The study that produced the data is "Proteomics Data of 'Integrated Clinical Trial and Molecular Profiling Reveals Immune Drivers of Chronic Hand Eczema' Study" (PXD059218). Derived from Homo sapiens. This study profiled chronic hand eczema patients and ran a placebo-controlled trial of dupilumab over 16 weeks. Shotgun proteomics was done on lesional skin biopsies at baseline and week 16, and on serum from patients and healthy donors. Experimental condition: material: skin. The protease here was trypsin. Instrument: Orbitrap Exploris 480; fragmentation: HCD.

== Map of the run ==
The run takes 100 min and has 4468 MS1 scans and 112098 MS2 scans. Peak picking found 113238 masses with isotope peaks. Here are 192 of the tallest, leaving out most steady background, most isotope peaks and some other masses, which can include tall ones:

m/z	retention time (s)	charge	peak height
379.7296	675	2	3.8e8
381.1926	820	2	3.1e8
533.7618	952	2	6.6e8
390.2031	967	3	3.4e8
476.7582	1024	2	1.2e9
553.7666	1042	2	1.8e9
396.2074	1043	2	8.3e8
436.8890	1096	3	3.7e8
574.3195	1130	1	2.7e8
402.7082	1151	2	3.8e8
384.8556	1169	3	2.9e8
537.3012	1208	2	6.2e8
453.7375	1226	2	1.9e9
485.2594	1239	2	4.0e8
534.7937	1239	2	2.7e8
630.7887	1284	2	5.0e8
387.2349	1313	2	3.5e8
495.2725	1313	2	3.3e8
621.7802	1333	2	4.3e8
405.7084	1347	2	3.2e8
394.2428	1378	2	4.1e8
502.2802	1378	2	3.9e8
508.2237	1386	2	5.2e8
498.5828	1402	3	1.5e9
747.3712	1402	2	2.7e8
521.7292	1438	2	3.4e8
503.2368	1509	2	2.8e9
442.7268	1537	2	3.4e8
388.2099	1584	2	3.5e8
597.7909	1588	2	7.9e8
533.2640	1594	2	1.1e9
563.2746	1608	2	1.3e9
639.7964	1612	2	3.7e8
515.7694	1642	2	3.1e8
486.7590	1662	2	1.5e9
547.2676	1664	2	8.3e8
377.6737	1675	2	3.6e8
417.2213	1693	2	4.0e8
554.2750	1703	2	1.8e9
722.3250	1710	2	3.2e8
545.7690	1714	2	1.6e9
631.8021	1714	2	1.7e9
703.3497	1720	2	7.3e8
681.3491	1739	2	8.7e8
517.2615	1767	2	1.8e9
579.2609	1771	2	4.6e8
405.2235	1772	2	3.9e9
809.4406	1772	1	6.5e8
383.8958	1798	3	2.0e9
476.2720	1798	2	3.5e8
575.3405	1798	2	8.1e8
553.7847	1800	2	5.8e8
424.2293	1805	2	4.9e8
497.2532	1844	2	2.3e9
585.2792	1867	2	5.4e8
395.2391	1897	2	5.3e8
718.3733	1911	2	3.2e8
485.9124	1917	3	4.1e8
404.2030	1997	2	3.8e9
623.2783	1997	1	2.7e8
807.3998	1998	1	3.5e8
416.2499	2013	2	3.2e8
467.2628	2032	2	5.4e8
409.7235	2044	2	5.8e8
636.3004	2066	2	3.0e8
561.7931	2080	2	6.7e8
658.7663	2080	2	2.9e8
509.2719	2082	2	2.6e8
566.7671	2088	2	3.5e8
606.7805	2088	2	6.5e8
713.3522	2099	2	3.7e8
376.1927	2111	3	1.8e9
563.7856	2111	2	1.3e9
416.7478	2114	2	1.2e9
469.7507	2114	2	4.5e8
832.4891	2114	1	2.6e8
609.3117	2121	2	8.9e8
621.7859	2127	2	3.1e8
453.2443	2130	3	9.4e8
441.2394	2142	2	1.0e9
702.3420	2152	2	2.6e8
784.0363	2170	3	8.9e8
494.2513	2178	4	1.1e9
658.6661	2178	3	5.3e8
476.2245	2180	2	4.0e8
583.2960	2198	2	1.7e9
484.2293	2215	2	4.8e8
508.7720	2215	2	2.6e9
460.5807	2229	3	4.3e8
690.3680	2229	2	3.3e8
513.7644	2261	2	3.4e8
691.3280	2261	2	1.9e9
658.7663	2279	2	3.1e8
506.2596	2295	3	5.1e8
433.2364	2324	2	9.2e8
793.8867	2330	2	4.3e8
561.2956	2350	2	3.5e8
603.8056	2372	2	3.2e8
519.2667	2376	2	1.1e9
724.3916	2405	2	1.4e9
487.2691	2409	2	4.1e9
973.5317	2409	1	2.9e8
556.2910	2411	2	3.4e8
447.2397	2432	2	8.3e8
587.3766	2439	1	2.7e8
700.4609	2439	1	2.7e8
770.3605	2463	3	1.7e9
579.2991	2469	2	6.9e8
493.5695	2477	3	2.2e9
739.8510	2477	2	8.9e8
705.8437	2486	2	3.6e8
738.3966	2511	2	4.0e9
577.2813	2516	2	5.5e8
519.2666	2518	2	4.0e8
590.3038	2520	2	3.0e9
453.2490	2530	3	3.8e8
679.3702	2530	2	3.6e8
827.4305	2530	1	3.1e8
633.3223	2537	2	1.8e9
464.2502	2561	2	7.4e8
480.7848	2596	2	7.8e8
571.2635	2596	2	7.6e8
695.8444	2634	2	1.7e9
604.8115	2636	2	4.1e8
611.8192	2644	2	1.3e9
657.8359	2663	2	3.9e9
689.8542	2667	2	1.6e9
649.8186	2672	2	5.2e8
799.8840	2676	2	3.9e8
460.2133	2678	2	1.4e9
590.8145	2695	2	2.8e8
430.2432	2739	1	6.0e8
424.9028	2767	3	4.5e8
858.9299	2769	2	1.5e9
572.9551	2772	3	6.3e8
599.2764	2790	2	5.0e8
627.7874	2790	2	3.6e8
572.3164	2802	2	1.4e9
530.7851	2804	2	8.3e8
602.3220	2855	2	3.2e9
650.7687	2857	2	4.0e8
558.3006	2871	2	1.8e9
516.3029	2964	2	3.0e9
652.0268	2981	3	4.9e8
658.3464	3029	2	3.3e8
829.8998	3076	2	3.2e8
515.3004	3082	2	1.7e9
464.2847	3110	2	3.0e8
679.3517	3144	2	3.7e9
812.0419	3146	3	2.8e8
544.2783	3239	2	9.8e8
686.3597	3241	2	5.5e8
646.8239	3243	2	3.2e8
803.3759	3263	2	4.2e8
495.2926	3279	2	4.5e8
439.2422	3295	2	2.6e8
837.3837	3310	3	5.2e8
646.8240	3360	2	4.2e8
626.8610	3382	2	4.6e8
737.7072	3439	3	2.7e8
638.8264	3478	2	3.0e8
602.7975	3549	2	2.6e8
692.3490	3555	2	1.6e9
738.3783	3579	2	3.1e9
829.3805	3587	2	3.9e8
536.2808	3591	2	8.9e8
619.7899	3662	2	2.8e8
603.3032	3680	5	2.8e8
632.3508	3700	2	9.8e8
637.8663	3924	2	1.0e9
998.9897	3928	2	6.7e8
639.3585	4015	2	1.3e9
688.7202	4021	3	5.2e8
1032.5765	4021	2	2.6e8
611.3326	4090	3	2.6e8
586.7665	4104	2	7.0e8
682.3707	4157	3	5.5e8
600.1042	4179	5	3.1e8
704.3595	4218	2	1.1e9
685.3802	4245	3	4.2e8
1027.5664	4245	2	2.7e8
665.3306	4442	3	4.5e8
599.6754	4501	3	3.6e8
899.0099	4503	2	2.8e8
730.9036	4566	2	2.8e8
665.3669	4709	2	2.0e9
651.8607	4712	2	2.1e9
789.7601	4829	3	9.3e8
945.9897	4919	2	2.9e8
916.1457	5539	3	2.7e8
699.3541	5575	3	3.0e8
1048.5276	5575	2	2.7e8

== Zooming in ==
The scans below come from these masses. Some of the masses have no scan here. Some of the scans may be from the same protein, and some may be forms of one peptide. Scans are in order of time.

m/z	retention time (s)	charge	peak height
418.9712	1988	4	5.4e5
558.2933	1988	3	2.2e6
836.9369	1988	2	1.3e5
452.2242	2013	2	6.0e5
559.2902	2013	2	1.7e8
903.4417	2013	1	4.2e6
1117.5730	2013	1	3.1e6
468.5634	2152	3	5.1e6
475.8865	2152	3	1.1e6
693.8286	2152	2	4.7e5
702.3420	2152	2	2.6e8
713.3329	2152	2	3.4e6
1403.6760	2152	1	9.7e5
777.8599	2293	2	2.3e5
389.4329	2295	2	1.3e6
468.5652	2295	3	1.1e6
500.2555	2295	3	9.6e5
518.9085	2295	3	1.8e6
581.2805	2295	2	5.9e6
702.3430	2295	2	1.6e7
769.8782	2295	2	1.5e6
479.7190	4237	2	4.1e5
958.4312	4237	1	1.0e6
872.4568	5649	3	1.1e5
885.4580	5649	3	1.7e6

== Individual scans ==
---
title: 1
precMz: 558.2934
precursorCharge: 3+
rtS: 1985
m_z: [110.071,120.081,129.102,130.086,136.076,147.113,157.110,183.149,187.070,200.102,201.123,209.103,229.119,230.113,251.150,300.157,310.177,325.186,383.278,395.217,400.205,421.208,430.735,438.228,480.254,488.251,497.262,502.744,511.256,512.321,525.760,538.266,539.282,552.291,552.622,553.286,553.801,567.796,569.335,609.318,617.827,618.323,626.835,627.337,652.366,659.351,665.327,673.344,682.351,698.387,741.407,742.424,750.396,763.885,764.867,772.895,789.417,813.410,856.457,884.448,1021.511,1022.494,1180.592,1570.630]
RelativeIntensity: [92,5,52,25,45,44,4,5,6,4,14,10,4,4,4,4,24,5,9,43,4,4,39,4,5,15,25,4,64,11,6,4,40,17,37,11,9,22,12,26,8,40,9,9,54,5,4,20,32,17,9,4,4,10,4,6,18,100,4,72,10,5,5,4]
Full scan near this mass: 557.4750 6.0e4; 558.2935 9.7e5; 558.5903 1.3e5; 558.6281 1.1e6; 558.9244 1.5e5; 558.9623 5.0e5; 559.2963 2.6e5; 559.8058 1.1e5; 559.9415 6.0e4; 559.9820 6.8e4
Putative IDs: {"RLLEGEDAHLTQYK": 0.99}
Source protein: Keratin, type I cytoskeletal 17 (KRT17, Q04695) (or a close relative)
Labelled peaks: 147.113: y1+, 310.177: y2+, 539.282: y4+, 652.366: y5+, 789.417: y6+, 395.217: y6++, 430.735: y7++, 488.251: y8++, 383.278: b3+, 512.321: b4+, 569.335: b5+, 698.387: b6+, 813.410: b7+, 884.448: b8+, 1021.511: b9+, 511.256: b9++, 567.796: b10++, 618.323: b11++, 682.351: b12++, 763.885: b13++, 129.102: y1-H2O+, 130.086: y1-NH3+, 421.208: y3-NH3+, 502.744: b9-NH3++, 609.318: b11-H2O++, 673.344: b12-H2O++, 856.457: a8+, 552.291: precursor-H2O+++, 552.622: precursor-NH3+++, 187.070: int. EG, 209.103: int. AH, 230.113: int. TQ, 251.150: int. HL, 300.157: int. LEG, 480.254: int. HLTQ, 110.071: H immonium, 136.076: Y immonium

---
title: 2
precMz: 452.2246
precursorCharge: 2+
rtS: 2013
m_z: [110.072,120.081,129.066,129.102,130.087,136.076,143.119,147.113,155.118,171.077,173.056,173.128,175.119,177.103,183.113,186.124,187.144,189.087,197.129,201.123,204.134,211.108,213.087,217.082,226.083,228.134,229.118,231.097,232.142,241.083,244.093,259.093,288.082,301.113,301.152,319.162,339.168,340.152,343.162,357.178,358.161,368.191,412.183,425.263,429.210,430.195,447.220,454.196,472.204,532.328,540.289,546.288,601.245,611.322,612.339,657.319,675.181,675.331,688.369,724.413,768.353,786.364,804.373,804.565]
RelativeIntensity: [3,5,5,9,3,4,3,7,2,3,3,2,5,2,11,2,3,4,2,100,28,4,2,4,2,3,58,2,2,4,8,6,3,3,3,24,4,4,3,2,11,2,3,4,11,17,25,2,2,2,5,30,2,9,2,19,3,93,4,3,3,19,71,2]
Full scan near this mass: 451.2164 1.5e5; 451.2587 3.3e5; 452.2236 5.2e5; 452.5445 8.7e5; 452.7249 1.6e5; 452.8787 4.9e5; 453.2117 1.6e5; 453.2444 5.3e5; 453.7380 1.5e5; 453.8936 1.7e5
Putative IDs: {"VEEVQDGK": 0.99}
Source protein: Keratin, type I cytoskeletal 17 (KRT17, Q04695) (or a close relative)
Labelled peaks: 147.113: y1+, 204.134: y2+, 319.162: y3+, 447.220: y4+, 546.288: y5+, 675.331: y6+, 804.373: y7+, 229.118: b2+, 358.161: b3+, 129.102: y1-H2O+, 130.087: y1-NH3+, 186.124: y2-H2O+, 301.152: y3-H2O+, 429.210: y4-H2O+, 430.195: y4-NH3+, 657.319: y6-H2O+, 786.364: y7-H2O+, 211.108: b2-H2O+, 340.152: b3-H2O+, 201.123: a2+, 173.056: int. DG, 228.134: int. VQ, 231.097: int. EE-CO, 241.083: int. EE-H2O, 244.093: int. QD, 259.093: int. EE, 301.113: int. QDG, 339.168: int. EVQ-H2O, 343.162: int. VQD, 357.178: int. EVQ, 472.204: int. EVQD

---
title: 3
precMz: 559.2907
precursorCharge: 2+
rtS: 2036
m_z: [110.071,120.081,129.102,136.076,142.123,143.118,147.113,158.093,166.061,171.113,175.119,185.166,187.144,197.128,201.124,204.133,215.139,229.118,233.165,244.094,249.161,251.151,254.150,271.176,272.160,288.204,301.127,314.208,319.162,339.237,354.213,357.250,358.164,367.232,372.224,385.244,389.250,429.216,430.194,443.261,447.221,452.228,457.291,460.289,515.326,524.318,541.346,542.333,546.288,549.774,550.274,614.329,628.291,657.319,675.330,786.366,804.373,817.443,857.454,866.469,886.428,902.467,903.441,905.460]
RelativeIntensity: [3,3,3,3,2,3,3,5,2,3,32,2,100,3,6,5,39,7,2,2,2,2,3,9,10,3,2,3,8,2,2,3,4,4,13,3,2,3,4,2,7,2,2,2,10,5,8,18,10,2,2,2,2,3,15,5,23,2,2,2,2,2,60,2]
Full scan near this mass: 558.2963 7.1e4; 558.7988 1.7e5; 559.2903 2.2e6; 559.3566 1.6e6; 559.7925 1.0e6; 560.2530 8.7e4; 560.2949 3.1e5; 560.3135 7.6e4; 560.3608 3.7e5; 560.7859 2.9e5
Relative to scan 2, the neutral mass is about 214.13 Da heavier. The two peak together, so the shorter may have broken off the longer in the ion source. Shared peaks include scan 2's y1+, y2+, y3+, y4+, y5+, y6+ and y7+.
Putative IDs: {"TIVEEVQDGK": 0.99}
Source protein: Keratin, type I cytoskeletal 17 (KRT17, Q04695) (or a close relative)
Labelled peaks: 147.113: y1+, 204.133: y2+, 319.162: y3+, 447.221: y4+, 546.288: y5+, 675.330: y6+, 804.373: y7+, 903.441: y8+, 452.228: y8++, 215.139: b2+, 314.208: b3+, 129.102: y1-H2O+, 430.194: y4-NH3+, 657.319: y6-H2O+, 786.366: y7-H2O+, 197.128: b2-H2O+, 187.144: a2+, 201.124: int. VE-CO, 229.118: int. VE, 244.094: int. QD, 358.164: int. VEE

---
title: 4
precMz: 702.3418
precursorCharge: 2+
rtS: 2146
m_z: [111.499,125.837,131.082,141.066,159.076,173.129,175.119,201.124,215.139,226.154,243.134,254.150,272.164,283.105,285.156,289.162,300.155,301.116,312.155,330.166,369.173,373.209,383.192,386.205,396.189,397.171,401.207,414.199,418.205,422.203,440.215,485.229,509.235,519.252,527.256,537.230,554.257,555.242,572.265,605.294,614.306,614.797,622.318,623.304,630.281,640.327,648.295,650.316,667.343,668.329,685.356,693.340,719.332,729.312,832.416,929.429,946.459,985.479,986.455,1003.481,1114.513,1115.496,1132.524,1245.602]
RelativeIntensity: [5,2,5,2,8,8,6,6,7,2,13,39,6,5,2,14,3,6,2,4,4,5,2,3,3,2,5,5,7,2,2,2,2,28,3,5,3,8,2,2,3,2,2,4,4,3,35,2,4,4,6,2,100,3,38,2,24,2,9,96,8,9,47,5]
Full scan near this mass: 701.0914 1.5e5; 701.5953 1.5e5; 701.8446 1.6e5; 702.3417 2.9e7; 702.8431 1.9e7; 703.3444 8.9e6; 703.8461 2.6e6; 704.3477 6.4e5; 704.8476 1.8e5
Putative IDs: {"ASLEGNLAETENR": 0.99}
Source protein: Keratin, type I cytoskeletal 17 (KRT17, Q04695) (or a close relative)
Labelled peaks: 175.119: y1+, 289.162: y2+, 418.205: y3+, 519.252: y4+, 648.295: y5+, 719.332: y6+, 832.416: y7+, 946.459: y8+, 1003.481: y9+, 1132.524: y10+, 1245.602: y11+, 623.304: y11++, 159.076: b2+, 272.164: b3+, 401.207: b4+, 572.265: b6+, 685.356: b7+, 630.281: y5-H2O+, 929.429: y8-NH3+, 985.479: y9-H2O+, 986.455: y9-NH3+, 1114.513: y10-H2O+, 1115.496: y10-NH3+, 614.306: y11-H2O++, 614.797: y11-NH3++, 141.066: b2-H2O+, 254.150: b3-H2O+, 383.192: b4-H2O+, 440.215: b5-H2O+, 554.257: b6-H2O+, 555.242: b6-NH3+, 667.343: b7-H2O+, 668.329: b7-NH3+, 131.082: a2+, 373.209: a4+, 693.340: precursor-H2O++, 173.129: int. SL-CO, 201.124: int. SL, 215.139: int. LE-CO, 243.134: int. LE, 283.105: int. EGN-H2O, 285.156: int. GNL, 300.155: int. LEG, 301.116: int. EGN, 312.155: int. SLE-H2O, 330.166: int. SLE, 414.199: int. LEGN

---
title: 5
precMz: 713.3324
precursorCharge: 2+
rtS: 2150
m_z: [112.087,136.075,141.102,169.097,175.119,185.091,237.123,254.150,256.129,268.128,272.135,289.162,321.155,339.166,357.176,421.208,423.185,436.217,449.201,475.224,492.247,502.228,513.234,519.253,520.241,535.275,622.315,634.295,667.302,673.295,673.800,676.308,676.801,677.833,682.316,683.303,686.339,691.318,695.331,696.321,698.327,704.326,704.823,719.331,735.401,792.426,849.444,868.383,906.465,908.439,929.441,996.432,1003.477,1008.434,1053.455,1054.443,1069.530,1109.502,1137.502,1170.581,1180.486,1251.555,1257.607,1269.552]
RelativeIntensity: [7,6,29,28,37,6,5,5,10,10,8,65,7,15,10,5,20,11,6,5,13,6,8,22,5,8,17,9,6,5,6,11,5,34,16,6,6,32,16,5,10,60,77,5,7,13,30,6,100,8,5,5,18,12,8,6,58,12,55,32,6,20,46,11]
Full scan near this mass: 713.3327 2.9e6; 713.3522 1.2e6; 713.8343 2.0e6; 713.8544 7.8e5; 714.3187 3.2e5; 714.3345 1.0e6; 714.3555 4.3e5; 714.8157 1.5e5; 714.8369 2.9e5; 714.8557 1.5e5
Compared with scan 4, this peptide measures about 21.98 Da heavier. The peaks in common include scan 4's y1+, y2+, y4+, y6+ and y9+. Moved by the same mass, divided by the ion's charge: that scan's b4+ to 423.185, y11++ to 634.295.
Putative IDs: {"ASLEGNLAETENR + a sodium ion in place of a proton (+21.982 Da) (site open)": 0.90}
Source protein: Keratin, type I cytoskeletal 17 (KRT17, Q04695) (or a close relative)
Labelled peaks: 175.119: y1+, 289.162: y2+, 519.253: y4+, 719.331: y6+, 1003.477: y9+, 634.295: y11++, 423.185: b4+, 1137.502: b11+, 1251.555: b12+, 272.135: y2-NH3+, 502.228: y4-NH3+, 929.441: y8-NH3+, 254.150: b3-H2O+, 1109.502: a11+, 704.326: precursor-H2O++, 704.823: precursor-NH3++, 112.087: R-NH3 immonium

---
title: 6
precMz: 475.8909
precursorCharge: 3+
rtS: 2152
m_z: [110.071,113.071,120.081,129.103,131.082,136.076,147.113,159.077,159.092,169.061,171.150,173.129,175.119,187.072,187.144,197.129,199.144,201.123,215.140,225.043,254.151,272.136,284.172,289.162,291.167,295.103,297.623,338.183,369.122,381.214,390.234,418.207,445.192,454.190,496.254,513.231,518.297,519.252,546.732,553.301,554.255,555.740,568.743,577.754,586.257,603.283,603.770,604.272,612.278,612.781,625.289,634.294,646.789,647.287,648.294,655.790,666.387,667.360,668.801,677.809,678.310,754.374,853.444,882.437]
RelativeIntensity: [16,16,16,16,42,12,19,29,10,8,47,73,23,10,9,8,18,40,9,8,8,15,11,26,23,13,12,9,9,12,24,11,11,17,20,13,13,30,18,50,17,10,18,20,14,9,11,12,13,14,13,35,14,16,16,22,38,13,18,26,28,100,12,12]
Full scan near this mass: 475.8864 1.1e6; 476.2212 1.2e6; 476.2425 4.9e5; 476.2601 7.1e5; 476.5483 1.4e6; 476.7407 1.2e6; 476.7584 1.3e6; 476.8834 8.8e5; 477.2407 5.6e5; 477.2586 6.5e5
Same neutral mass as scan 5, at another charge and at about the same time. Shared peaks include that scan's y1+, y2+, y4+ and y11++.
Putative IDs: {"ASLEGNLAETENR and a sodium ion in place of a proton (+21.982 Da), position not fixed by the fragments": 0.90}
Source protein: Keratin, type I cytoskeletal 17 (KRT17, Q04695) (or a close relative)
Labelled peaks: 175.119: y1+, 289.162: y2+, 418.207: y3+, 519.252: y4+, 648.294: y5+, 577.754: y10++, 634.294: y11++, 677.809: y12++, 159.077: b2+, 272.136: y2-NH3+, 568.743: y10-H2O++, 625.289: y11-H2O++, 668.801: y12-H2O++, 254.151: b3-H2O+, 131.082: a2+, 678.310: y12++ M+1

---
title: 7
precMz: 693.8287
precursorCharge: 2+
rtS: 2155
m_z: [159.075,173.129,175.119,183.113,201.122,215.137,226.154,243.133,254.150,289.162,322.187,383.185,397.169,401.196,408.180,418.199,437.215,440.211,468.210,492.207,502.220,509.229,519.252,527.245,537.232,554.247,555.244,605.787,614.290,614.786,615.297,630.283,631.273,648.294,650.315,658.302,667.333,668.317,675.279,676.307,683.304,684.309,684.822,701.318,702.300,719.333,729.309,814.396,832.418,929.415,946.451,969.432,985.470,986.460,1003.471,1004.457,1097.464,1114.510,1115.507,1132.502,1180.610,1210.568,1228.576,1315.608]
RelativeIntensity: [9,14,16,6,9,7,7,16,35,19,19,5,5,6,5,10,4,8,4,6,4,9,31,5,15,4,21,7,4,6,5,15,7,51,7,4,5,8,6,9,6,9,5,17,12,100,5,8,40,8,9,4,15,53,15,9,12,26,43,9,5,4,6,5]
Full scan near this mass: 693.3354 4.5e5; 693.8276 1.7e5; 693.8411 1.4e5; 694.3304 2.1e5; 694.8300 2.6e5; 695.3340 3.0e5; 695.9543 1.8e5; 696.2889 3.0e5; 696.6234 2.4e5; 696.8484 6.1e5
Putative IDs: unknown

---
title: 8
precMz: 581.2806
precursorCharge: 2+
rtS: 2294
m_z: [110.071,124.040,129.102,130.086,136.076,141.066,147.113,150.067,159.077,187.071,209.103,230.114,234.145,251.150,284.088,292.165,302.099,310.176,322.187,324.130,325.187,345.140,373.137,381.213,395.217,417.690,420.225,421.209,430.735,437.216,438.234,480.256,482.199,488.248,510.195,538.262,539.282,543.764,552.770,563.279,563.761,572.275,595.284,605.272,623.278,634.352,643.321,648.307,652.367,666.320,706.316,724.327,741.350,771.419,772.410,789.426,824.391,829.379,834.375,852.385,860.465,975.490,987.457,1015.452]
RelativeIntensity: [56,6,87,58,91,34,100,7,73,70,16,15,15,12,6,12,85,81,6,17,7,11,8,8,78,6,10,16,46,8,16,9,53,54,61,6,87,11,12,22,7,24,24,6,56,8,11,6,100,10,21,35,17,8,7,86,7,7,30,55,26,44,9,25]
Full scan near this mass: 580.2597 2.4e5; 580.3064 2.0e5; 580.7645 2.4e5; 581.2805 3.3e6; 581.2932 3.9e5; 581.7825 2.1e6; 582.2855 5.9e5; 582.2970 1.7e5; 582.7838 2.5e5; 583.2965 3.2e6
Relative to scan 1, the neutral mass is about 511.31 Da lighter. Shared peaks include that scan's y1+, y2+, y4+, y5+, y6+, y6++, y7++ and y8++. Moved by the same mass: scan 1's b6+ to 187.071 (b2+ here), b7+ to 302.099 (b3+ here), b8+ to 373.137 (b4+ here), b9+ to 510.195 (b5+ here).
Putative IDs: {"GEDAHLTQYK": 0.99}
Source protein: Keratin, type I cytoskeletal 17 (KRT17, Q04695) (or a close relative)
Labelled peaks: 147.113: y1+, 310.176: y2+, 438.234: y3+, 539.282: y4+, 652.367: y5+, 789.426: y6+, 395.217: y6++, 860.465: y7+, 430.735: y7++, 975.490: y8+, 488.248: y8++, 552.770: y9++, 187.071: b2+, 302.099: b3+, 373.137: b4+, 510.195: b5+, 623.278: b6+, 724.327: b7+, 852.385: b8+, 1015.452: b9+, 129.102: y1-H2O+, 130.086: y1-NH3+, 292.165: y2-H2O+, 420.225: y3-H2O+, 421.209: y3-NH3+, 634.352: y5-H2O+, 771.419: y6-H2O+, 543.764: y9-H2O++, 284.088: b3-H2O+, 605.272: b6-H2O+, 706.316: b7-H2O+, 834.375: b8-H2O+, 417.690: b8-H2O++, 159.077: a2+, 345.140: a4+, 482.199: a5+, 595.284: a6+, 824.391: a8+, 987.457: a9+, 572.275: precursor-H2O++, 209.103: int. AH, 230.114: int. TQ, 251.150: int. HL, 322.187: int. AHL, 324.130: int. DAH, 437.216: int. DAHL, 480.256: int. HLTQ, 110.071: H immonium, 136.076: Y immonium

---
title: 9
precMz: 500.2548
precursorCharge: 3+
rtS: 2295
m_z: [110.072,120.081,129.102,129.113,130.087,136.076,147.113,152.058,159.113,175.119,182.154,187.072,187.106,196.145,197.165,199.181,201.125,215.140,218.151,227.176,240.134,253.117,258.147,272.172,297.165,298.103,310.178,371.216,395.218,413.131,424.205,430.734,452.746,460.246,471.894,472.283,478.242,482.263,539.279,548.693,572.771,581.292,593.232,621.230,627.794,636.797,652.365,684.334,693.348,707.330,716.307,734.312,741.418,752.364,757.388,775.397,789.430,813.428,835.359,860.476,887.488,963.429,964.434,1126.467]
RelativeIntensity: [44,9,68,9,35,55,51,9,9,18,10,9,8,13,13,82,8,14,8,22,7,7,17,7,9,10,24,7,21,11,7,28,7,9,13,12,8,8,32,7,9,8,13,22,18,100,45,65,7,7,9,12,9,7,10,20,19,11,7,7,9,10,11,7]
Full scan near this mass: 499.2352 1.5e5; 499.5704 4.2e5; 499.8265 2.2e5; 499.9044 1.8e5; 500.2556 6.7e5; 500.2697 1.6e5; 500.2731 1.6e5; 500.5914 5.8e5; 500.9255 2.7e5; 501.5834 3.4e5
Against scan 1, this peptide measures about 174.12 Da lighter. Shared peaks include scan 1's y1+, y2+, y4+, y5+, y6+, y6++ and y7++. Shifted by that mass, divided by the ion's charge: that scan's b9++ to 424.205 (b8++ here).
Putative IDs: {"LLE(-h2o)GEDAHLTQYK": 0.60, "LLEGED(-h2o)AHLTQYK": 0.15, "LLEGE(-h2o)DAHLTQYK": 0.15}
Source protein: Keratin, type I cytoskeletal 17 (KRT17, Q04695) (or a close relative)
Labelled peaks (top candidate): 147.113: y1+, 310.178: y2+, 539.279: y4+, 652.365: y5+, 789.430: y6+, 395.218: y6++, 860.476: y7+, 430.734: y7++, 581.292: y10++, 636.797: y11++, 693.348: y12++, 227.176: b2+, 424.205: b8++, 129.102: y1-H2O+, 130.087: y1-NH3+, 572.771: y10-NH3++, 627.794: y11-H2O++, 684.334: y12-H2O++, 199.181: a2+, 187.072: int. GE, 215.140: int. LT, 298.103: int. E(-h2o)GE, 413.131: int. E(-h2o)GED, 110.072: H immonium, 136.076: Y immonium

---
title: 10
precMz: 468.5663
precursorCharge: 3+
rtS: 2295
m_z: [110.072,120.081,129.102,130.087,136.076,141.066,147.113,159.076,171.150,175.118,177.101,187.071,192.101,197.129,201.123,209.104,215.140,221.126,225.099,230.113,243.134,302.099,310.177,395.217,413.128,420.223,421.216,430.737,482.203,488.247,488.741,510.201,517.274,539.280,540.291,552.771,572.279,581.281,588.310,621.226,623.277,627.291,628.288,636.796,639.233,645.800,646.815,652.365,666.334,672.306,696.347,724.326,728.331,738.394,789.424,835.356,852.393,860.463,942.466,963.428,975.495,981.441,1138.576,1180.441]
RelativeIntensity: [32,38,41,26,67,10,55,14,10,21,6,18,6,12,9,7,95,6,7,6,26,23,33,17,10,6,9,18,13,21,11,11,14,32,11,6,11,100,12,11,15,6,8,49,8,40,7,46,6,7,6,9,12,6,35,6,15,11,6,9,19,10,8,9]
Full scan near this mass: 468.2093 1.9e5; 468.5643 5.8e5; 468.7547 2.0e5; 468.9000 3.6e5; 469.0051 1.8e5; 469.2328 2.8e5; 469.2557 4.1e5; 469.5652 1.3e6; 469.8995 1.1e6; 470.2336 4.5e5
Against scan 8, the neutral mass is about 242.13 Da heavier. The two peak together, so the shorter may have broken off the longer in the ion source. Recurring here: that scan's y5+, y6+, y6++, y7+, y7++, y8+, y8++ and y9++.
Putative IDs: {"LEGEDAHLTQYK": 0.99}
Source protein: Keratin, type I cytoskeletal 17 (KRT17, Q04695) (or a close relative)
Labelled peaks: 147.113: y1+, 310.177: y2+, 539.280: y4+, 652.365: y5+, 789.424: y6+, 395.217: y6++, 860.463: y7+, 430.737: y7++, 975.495: y8+, 488.247: y8++, 552.771: y9++, 581.281: y10++, 645.800: y11++, 243.134: b2+, 129.102: y1-H2O+, 130.087: y1-NH3+, 420.223: y3-H2O+, 421.216: y3-NH3+, 572.279: y10-H2O++, 636.796: y11-H2O++, 215.140: a2+, 159.076: int. EG-CO, 187.071: int. EG, 209.104: int. AH, 230.113: int. TQ, 302.099: int. GED, 110.072: H immonium, 136.076: Y immonium

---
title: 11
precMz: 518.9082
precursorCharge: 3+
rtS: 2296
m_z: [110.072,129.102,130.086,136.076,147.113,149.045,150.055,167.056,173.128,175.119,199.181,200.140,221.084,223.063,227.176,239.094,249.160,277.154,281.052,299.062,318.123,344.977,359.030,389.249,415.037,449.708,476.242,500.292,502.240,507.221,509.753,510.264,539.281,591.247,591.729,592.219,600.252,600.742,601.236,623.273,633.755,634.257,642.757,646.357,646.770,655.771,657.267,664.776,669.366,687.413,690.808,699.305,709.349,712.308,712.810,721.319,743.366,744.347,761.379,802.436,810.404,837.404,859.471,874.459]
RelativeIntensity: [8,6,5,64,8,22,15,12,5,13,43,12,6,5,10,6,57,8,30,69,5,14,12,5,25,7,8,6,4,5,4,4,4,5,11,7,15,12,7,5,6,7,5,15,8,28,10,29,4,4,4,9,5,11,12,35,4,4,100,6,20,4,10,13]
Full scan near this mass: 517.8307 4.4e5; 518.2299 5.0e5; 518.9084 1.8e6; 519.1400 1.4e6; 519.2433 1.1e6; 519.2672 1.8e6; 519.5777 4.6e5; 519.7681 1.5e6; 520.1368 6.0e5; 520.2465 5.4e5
Relative to scan 1, the neutral mass is about 118.16 Da lighter. The peaks in common include scan 1's y1+ and y4+. Shifted by that mass, divided by the ion's charge: scan 1's b12++ to 623.273 (b11++ here).
Putative IDs: {"LLEGEDAHLTQYK + a calcium ion in place of two protons (+37.947 Da) (site open)": 0.90}
Source protein: Keratin, type I cytoskeletal 17 (KRT17, Q04695) (or a close relative)
Labelled peaks: 147.113: y1+, 539.281: y4+, 507.221: y8++, 600.252: y10++, 664.776: y11++, 721.319: y12++, 227.176: b2+, 623.273: b11++, 129.102: y1-H2O+, 130.086: y1-NH3+, 591.247: y10-H2O++, 655.771: y11-H2O++, 712.308: y12-H2O++, 712.810: y12-NH3++, 199.181: a2+, 110.072: H immonium, 136.076: Y immonium

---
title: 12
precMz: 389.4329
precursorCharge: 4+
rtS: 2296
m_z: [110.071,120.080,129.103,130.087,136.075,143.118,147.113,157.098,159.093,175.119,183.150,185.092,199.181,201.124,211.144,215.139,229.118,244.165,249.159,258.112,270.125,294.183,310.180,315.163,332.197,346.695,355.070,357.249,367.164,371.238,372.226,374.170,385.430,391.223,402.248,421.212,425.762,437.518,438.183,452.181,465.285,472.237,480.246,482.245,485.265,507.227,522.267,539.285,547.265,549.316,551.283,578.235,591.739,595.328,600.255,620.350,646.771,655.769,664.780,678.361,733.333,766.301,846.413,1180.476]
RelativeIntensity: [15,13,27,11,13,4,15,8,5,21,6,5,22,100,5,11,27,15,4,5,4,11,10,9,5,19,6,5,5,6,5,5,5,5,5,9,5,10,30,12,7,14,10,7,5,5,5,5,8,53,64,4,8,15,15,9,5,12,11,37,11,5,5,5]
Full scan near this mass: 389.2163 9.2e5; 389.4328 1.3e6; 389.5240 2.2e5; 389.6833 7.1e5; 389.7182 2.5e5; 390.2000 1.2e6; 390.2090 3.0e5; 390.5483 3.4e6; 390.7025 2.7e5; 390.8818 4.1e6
Same neutral mass as scan 11, at another charge and at about the same time. The peaks in common include that scan's y1+, y4+, y8++, y10++ and y11++.
Putative IDs: {"LLEGEDAHLTQYK with a calcium ion in place of two protons (+37.947 Da); the site is not settled": 0.90}
Source protein: Keratin, type I cytoskeletal 17 (KRT17, Q04695) (or a close relative)
Labelled peaks: 147.113: y1+, 310.180: y2+, 539.285: y4+, 507.227: y8++, 600.255: y10++, 664.780: y11++, 766.301: b7+, 452.181: b8++, 129.103: y1-H2O+, 130.087: y1-NH3+, 421.212: y3-NH3+, 522.267: y4-NH3+, 591.739: y10-NH3++, 655.769: y11-H2O++, 199.181: a2+, 110.071: H immonium, 136.075: Y immonium

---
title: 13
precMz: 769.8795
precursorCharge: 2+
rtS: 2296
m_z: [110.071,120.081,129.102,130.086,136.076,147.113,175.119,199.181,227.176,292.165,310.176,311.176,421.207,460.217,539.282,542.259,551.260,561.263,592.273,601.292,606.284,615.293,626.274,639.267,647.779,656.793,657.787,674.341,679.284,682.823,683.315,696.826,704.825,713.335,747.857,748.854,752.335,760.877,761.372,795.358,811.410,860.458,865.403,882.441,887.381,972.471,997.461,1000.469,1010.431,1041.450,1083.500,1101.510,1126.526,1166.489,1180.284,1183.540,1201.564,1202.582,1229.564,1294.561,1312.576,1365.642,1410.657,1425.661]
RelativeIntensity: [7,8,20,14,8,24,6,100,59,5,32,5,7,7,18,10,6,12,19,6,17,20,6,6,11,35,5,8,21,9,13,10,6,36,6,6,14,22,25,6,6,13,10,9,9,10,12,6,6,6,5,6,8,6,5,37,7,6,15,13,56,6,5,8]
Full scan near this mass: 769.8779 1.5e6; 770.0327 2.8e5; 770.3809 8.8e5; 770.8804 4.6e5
Relative to scan 12, this peptide measures about 15.96 Da lighter. The peaks in common include that scan's y1+, y2+ and y4+. Moved by the same mass, divided by the ion's charge: scan 12's y10++ to 592.273, y11++ to 656.793.
Putative IDs: {"LLEGEDAHLTQYK + a sodium ion in place of a proton (+21.982 Da) (site open)": 0.90}
Source protein: Keratin, type I cytoskeletal 17 (KRT17, Q04695) (or a close relative)
Labelled peaks: 147.113: y1+, 310.176: y2+, 539.282: y4+, 860.458: y7+, 997.461: y8+, 1126.526: y9+, 1183.540: y10+, 592.273: y10++, 1312.576: y11+, 656.793: y11++, 1425.661: y12+, 713.335: y12++, 227.176: b2+, 679.284: b6+, 887.381: b8+, 1000.469: b9+, 1101.510: b10+, 551.260: b10++, 1229.564: b11+, 615.293: b11++, 696.826: b12++, 129.102: y1-H2O+, 130.086: y1-NH3+, 292.165: y2-H2O+, 421.207: y3-NH3+, 1166.489: y10-NH3+, 1294.561: y11-H2O+, 647.779: y11-H2O++, 704.825: y12-NH3++, 1083.500: b10-H2O+, 542.259: b10-H2O++, 606.284: b11-H2O++, 199.181: a2+, 972.471: a9+, 760.877: precursor-H2O++, 761.372: precursor-NH3++, 110.071: H immonium, 136.076: Y immonium

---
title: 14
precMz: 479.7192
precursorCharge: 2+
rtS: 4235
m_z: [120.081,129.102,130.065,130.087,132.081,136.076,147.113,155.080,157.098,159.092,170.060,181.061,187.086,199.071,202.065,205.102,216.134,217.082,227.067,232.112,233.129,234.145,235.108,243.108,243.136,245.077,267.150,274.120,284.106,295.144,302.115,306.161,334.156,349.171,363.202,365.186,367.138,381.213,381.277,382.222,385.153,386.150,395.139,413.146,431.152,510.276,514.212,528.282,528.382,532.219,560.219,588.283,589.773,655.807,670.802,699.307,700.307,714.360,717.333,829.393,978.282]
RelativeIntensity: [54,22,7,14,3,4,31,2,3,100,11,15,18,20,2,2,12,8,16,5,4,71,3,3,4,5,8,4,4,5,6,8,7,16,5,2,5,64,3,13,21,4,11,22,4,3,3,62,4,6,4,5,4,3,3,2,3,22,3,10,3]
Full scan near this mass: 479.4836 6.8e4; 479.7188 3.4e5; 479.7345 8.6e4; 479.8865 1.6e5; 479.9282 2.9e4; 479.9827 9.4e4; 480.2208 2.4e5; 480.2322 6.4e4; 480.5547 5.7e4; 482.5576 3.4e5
Putative IDs: {"EDWFFSK": 0.99}
Source protein: Keratin, type I cytoskeletal 17 (KRT17, Q04695) (or a close relative)
Labelled peaks: 147.113: y1+, 234.145: y2+, 381.213: y3+, 528.282: y4+, 714.360: y5+, 829.393: y6+, 245.077: b2+, 431.152: b3+, 129.102: y1-H2O+, 130.087: y1-NH3+, 216.134: y2-H2O+, 363.202: y3-H2O+, 510.276: y4-H2O+, 349.171: y5-NH3++, 227.067: b2-H2O+, 413.146: b3-H2O+, 560.219: b4-H2O+, 217.082: a2+, 235.108: int. FS, 267.150: int. FF-CO, 274.120: int. DW-CO, 295.144: int. FF, 302.115: int. DW, 306.161: int. WF-CO, 334.156: int. WF, 120.081: F immonium, 159.092: W immonium

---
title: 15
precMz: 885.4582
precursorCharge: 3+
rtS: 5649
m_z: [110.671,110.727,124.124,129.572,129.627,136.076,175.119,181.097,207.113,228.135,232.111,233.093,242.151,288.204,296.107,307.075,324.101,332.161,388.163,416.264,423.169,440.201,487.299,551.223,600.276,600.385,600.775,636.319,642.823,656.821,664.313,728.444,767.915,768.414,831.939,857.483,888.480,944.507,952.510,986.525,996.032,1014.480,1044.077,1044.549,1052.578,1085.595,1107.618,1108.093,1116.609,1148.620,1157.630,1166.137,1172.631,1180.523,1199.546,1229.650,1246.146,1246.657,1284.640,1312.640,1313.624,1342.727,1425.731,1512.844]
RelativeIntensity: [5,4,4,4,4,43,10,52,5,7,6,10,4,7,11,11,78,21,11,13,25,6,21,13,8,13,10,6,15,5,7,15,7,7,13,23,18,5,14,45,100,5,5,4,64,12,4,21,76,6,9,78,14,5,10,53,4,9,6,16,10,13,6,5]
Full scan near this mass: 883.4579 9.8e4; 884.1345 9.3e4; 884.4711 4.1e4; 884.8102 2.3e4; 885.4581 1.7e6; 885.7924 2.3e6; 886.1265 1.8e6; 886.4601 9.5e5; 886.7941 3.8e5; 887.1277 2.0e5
Putative IDs: not identified

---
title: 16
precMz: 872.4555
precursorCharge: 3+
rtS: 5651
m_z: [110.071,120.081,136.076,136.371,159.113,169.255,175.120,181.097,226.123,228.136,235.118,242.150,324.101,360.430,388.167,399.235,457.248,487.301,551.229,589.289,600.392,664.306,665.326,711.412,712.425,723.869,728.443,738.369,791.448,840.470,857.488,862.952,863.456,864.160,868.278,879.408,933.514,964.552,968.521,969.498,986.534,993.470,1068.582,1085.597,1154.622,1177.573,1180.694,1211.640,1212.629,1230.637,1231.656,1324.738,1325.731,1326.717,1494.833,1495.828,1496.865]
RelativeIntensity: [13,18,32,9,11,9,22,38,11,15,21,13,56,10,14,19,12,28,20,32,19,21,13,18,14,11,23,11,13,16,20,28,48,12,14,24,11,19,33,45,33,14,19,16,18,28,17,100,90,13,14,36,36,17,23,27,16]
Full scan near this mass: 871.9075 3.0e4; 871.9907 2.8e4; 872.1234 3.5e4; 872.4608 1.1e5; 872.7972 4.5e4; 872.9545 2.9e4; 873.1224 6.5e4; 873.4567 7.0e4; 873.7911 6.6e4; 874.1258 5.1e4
Putative IDs: unassigned

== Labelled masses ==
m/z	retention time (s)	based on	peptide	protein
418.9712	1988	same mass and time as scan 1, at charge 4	RLLEGEDAHLTQYK	KRT17 (or a close relative)
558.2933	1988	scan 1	RLLEGEDAHLTQYK	KRT17 (or a close relative)
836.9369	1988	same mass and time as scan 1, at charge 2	RLLEGEDAHLTQYK	KRT17 (or a close relative)
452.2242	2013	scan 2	VEEVQDGK	KRT17 (or a close relative)
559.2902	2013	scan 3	TIVEEVQDGK	KRT17 (or a close relative)
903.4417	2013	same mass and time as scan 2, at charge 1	VEEVQDGK	KRT17 (or a close relative)
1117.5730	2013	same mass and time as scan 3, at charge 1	TIVEEVQDGK	KRT17 (or a close relative)
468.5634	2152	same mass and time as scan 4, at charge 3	ASLEGNLAETENR	KRT17 (or a close relative)
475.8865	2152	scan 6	ASLEGNLAETENR, carrying a sodium ion in place of a proton (+21.982 Da) at an undetermined site	KRT17 (or a close relative)
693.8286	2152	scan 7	unknown	-
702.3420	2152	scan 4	ASLEGNLAETENR	KRT17 (or a close relative)
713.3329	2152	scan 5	ASLEGNLAETENR, carrying a sodium ion in place of a proton (+21.982 Da) at an undetermined site	KRT17 (or a close relative)
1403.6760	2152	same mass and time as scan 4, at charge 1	ASLEGNLAETENR	KRT17 (or a close relative)
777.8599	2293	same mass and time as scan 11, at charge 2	LLEGEDAHLTQYK with a calcium ion in place of two protons (+37.947 Da) (unlocalised)	KRT17 (or a close relative)
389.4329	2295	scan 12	LLEGEDAHLTQYK plus a calcium ion in place of two protons (+37.947 Da), site not determined	KRT17 (or a close relative)
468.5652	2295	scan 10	LEGEDAHLTQYK	KRT17 (or a close relative)
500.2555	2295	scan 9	LLE(-h2o)GEDAHLTQYK (site uncertain)	KRT17 (or a close relative)
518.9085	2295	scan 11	LLEGEDAHLTQYK, carrying a calcium ion in place of two protons (+37.947 Da) at an undetermined site	KRT17 (or a close relative)
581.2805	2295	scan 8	GEDAHLTQYK	KRT17 (or a close relative)
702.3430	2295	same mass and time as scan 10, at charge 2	LEGEDAHLTQYK	KRT17 (or a close relative)
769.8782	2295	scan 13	LLEGEDAHLTQYK and a sodium ion in place of a proton (+21.982 Da), position not fixed by the fragments	KRT17 (or a close relative)
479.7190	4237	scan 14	EDWFFSK	KRT17 (or a close relative)
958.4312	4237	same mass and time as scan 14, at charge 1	EDWFFSK	KRT17 (or a close relative)
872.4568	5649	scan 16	unknown	-
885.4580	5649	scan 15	unknown	-

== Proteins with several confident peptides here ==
- Scans 1, 2, 3, 4, 5, 6, 8, 9, 10, 11, 12, 13 and 14: 8 peptides of Keratin, type I cytoskeletal 17 (KRT17, Q04695). These scans cover residues 272-278, 322-334, 386-399 and 410-419 of its 432 residues.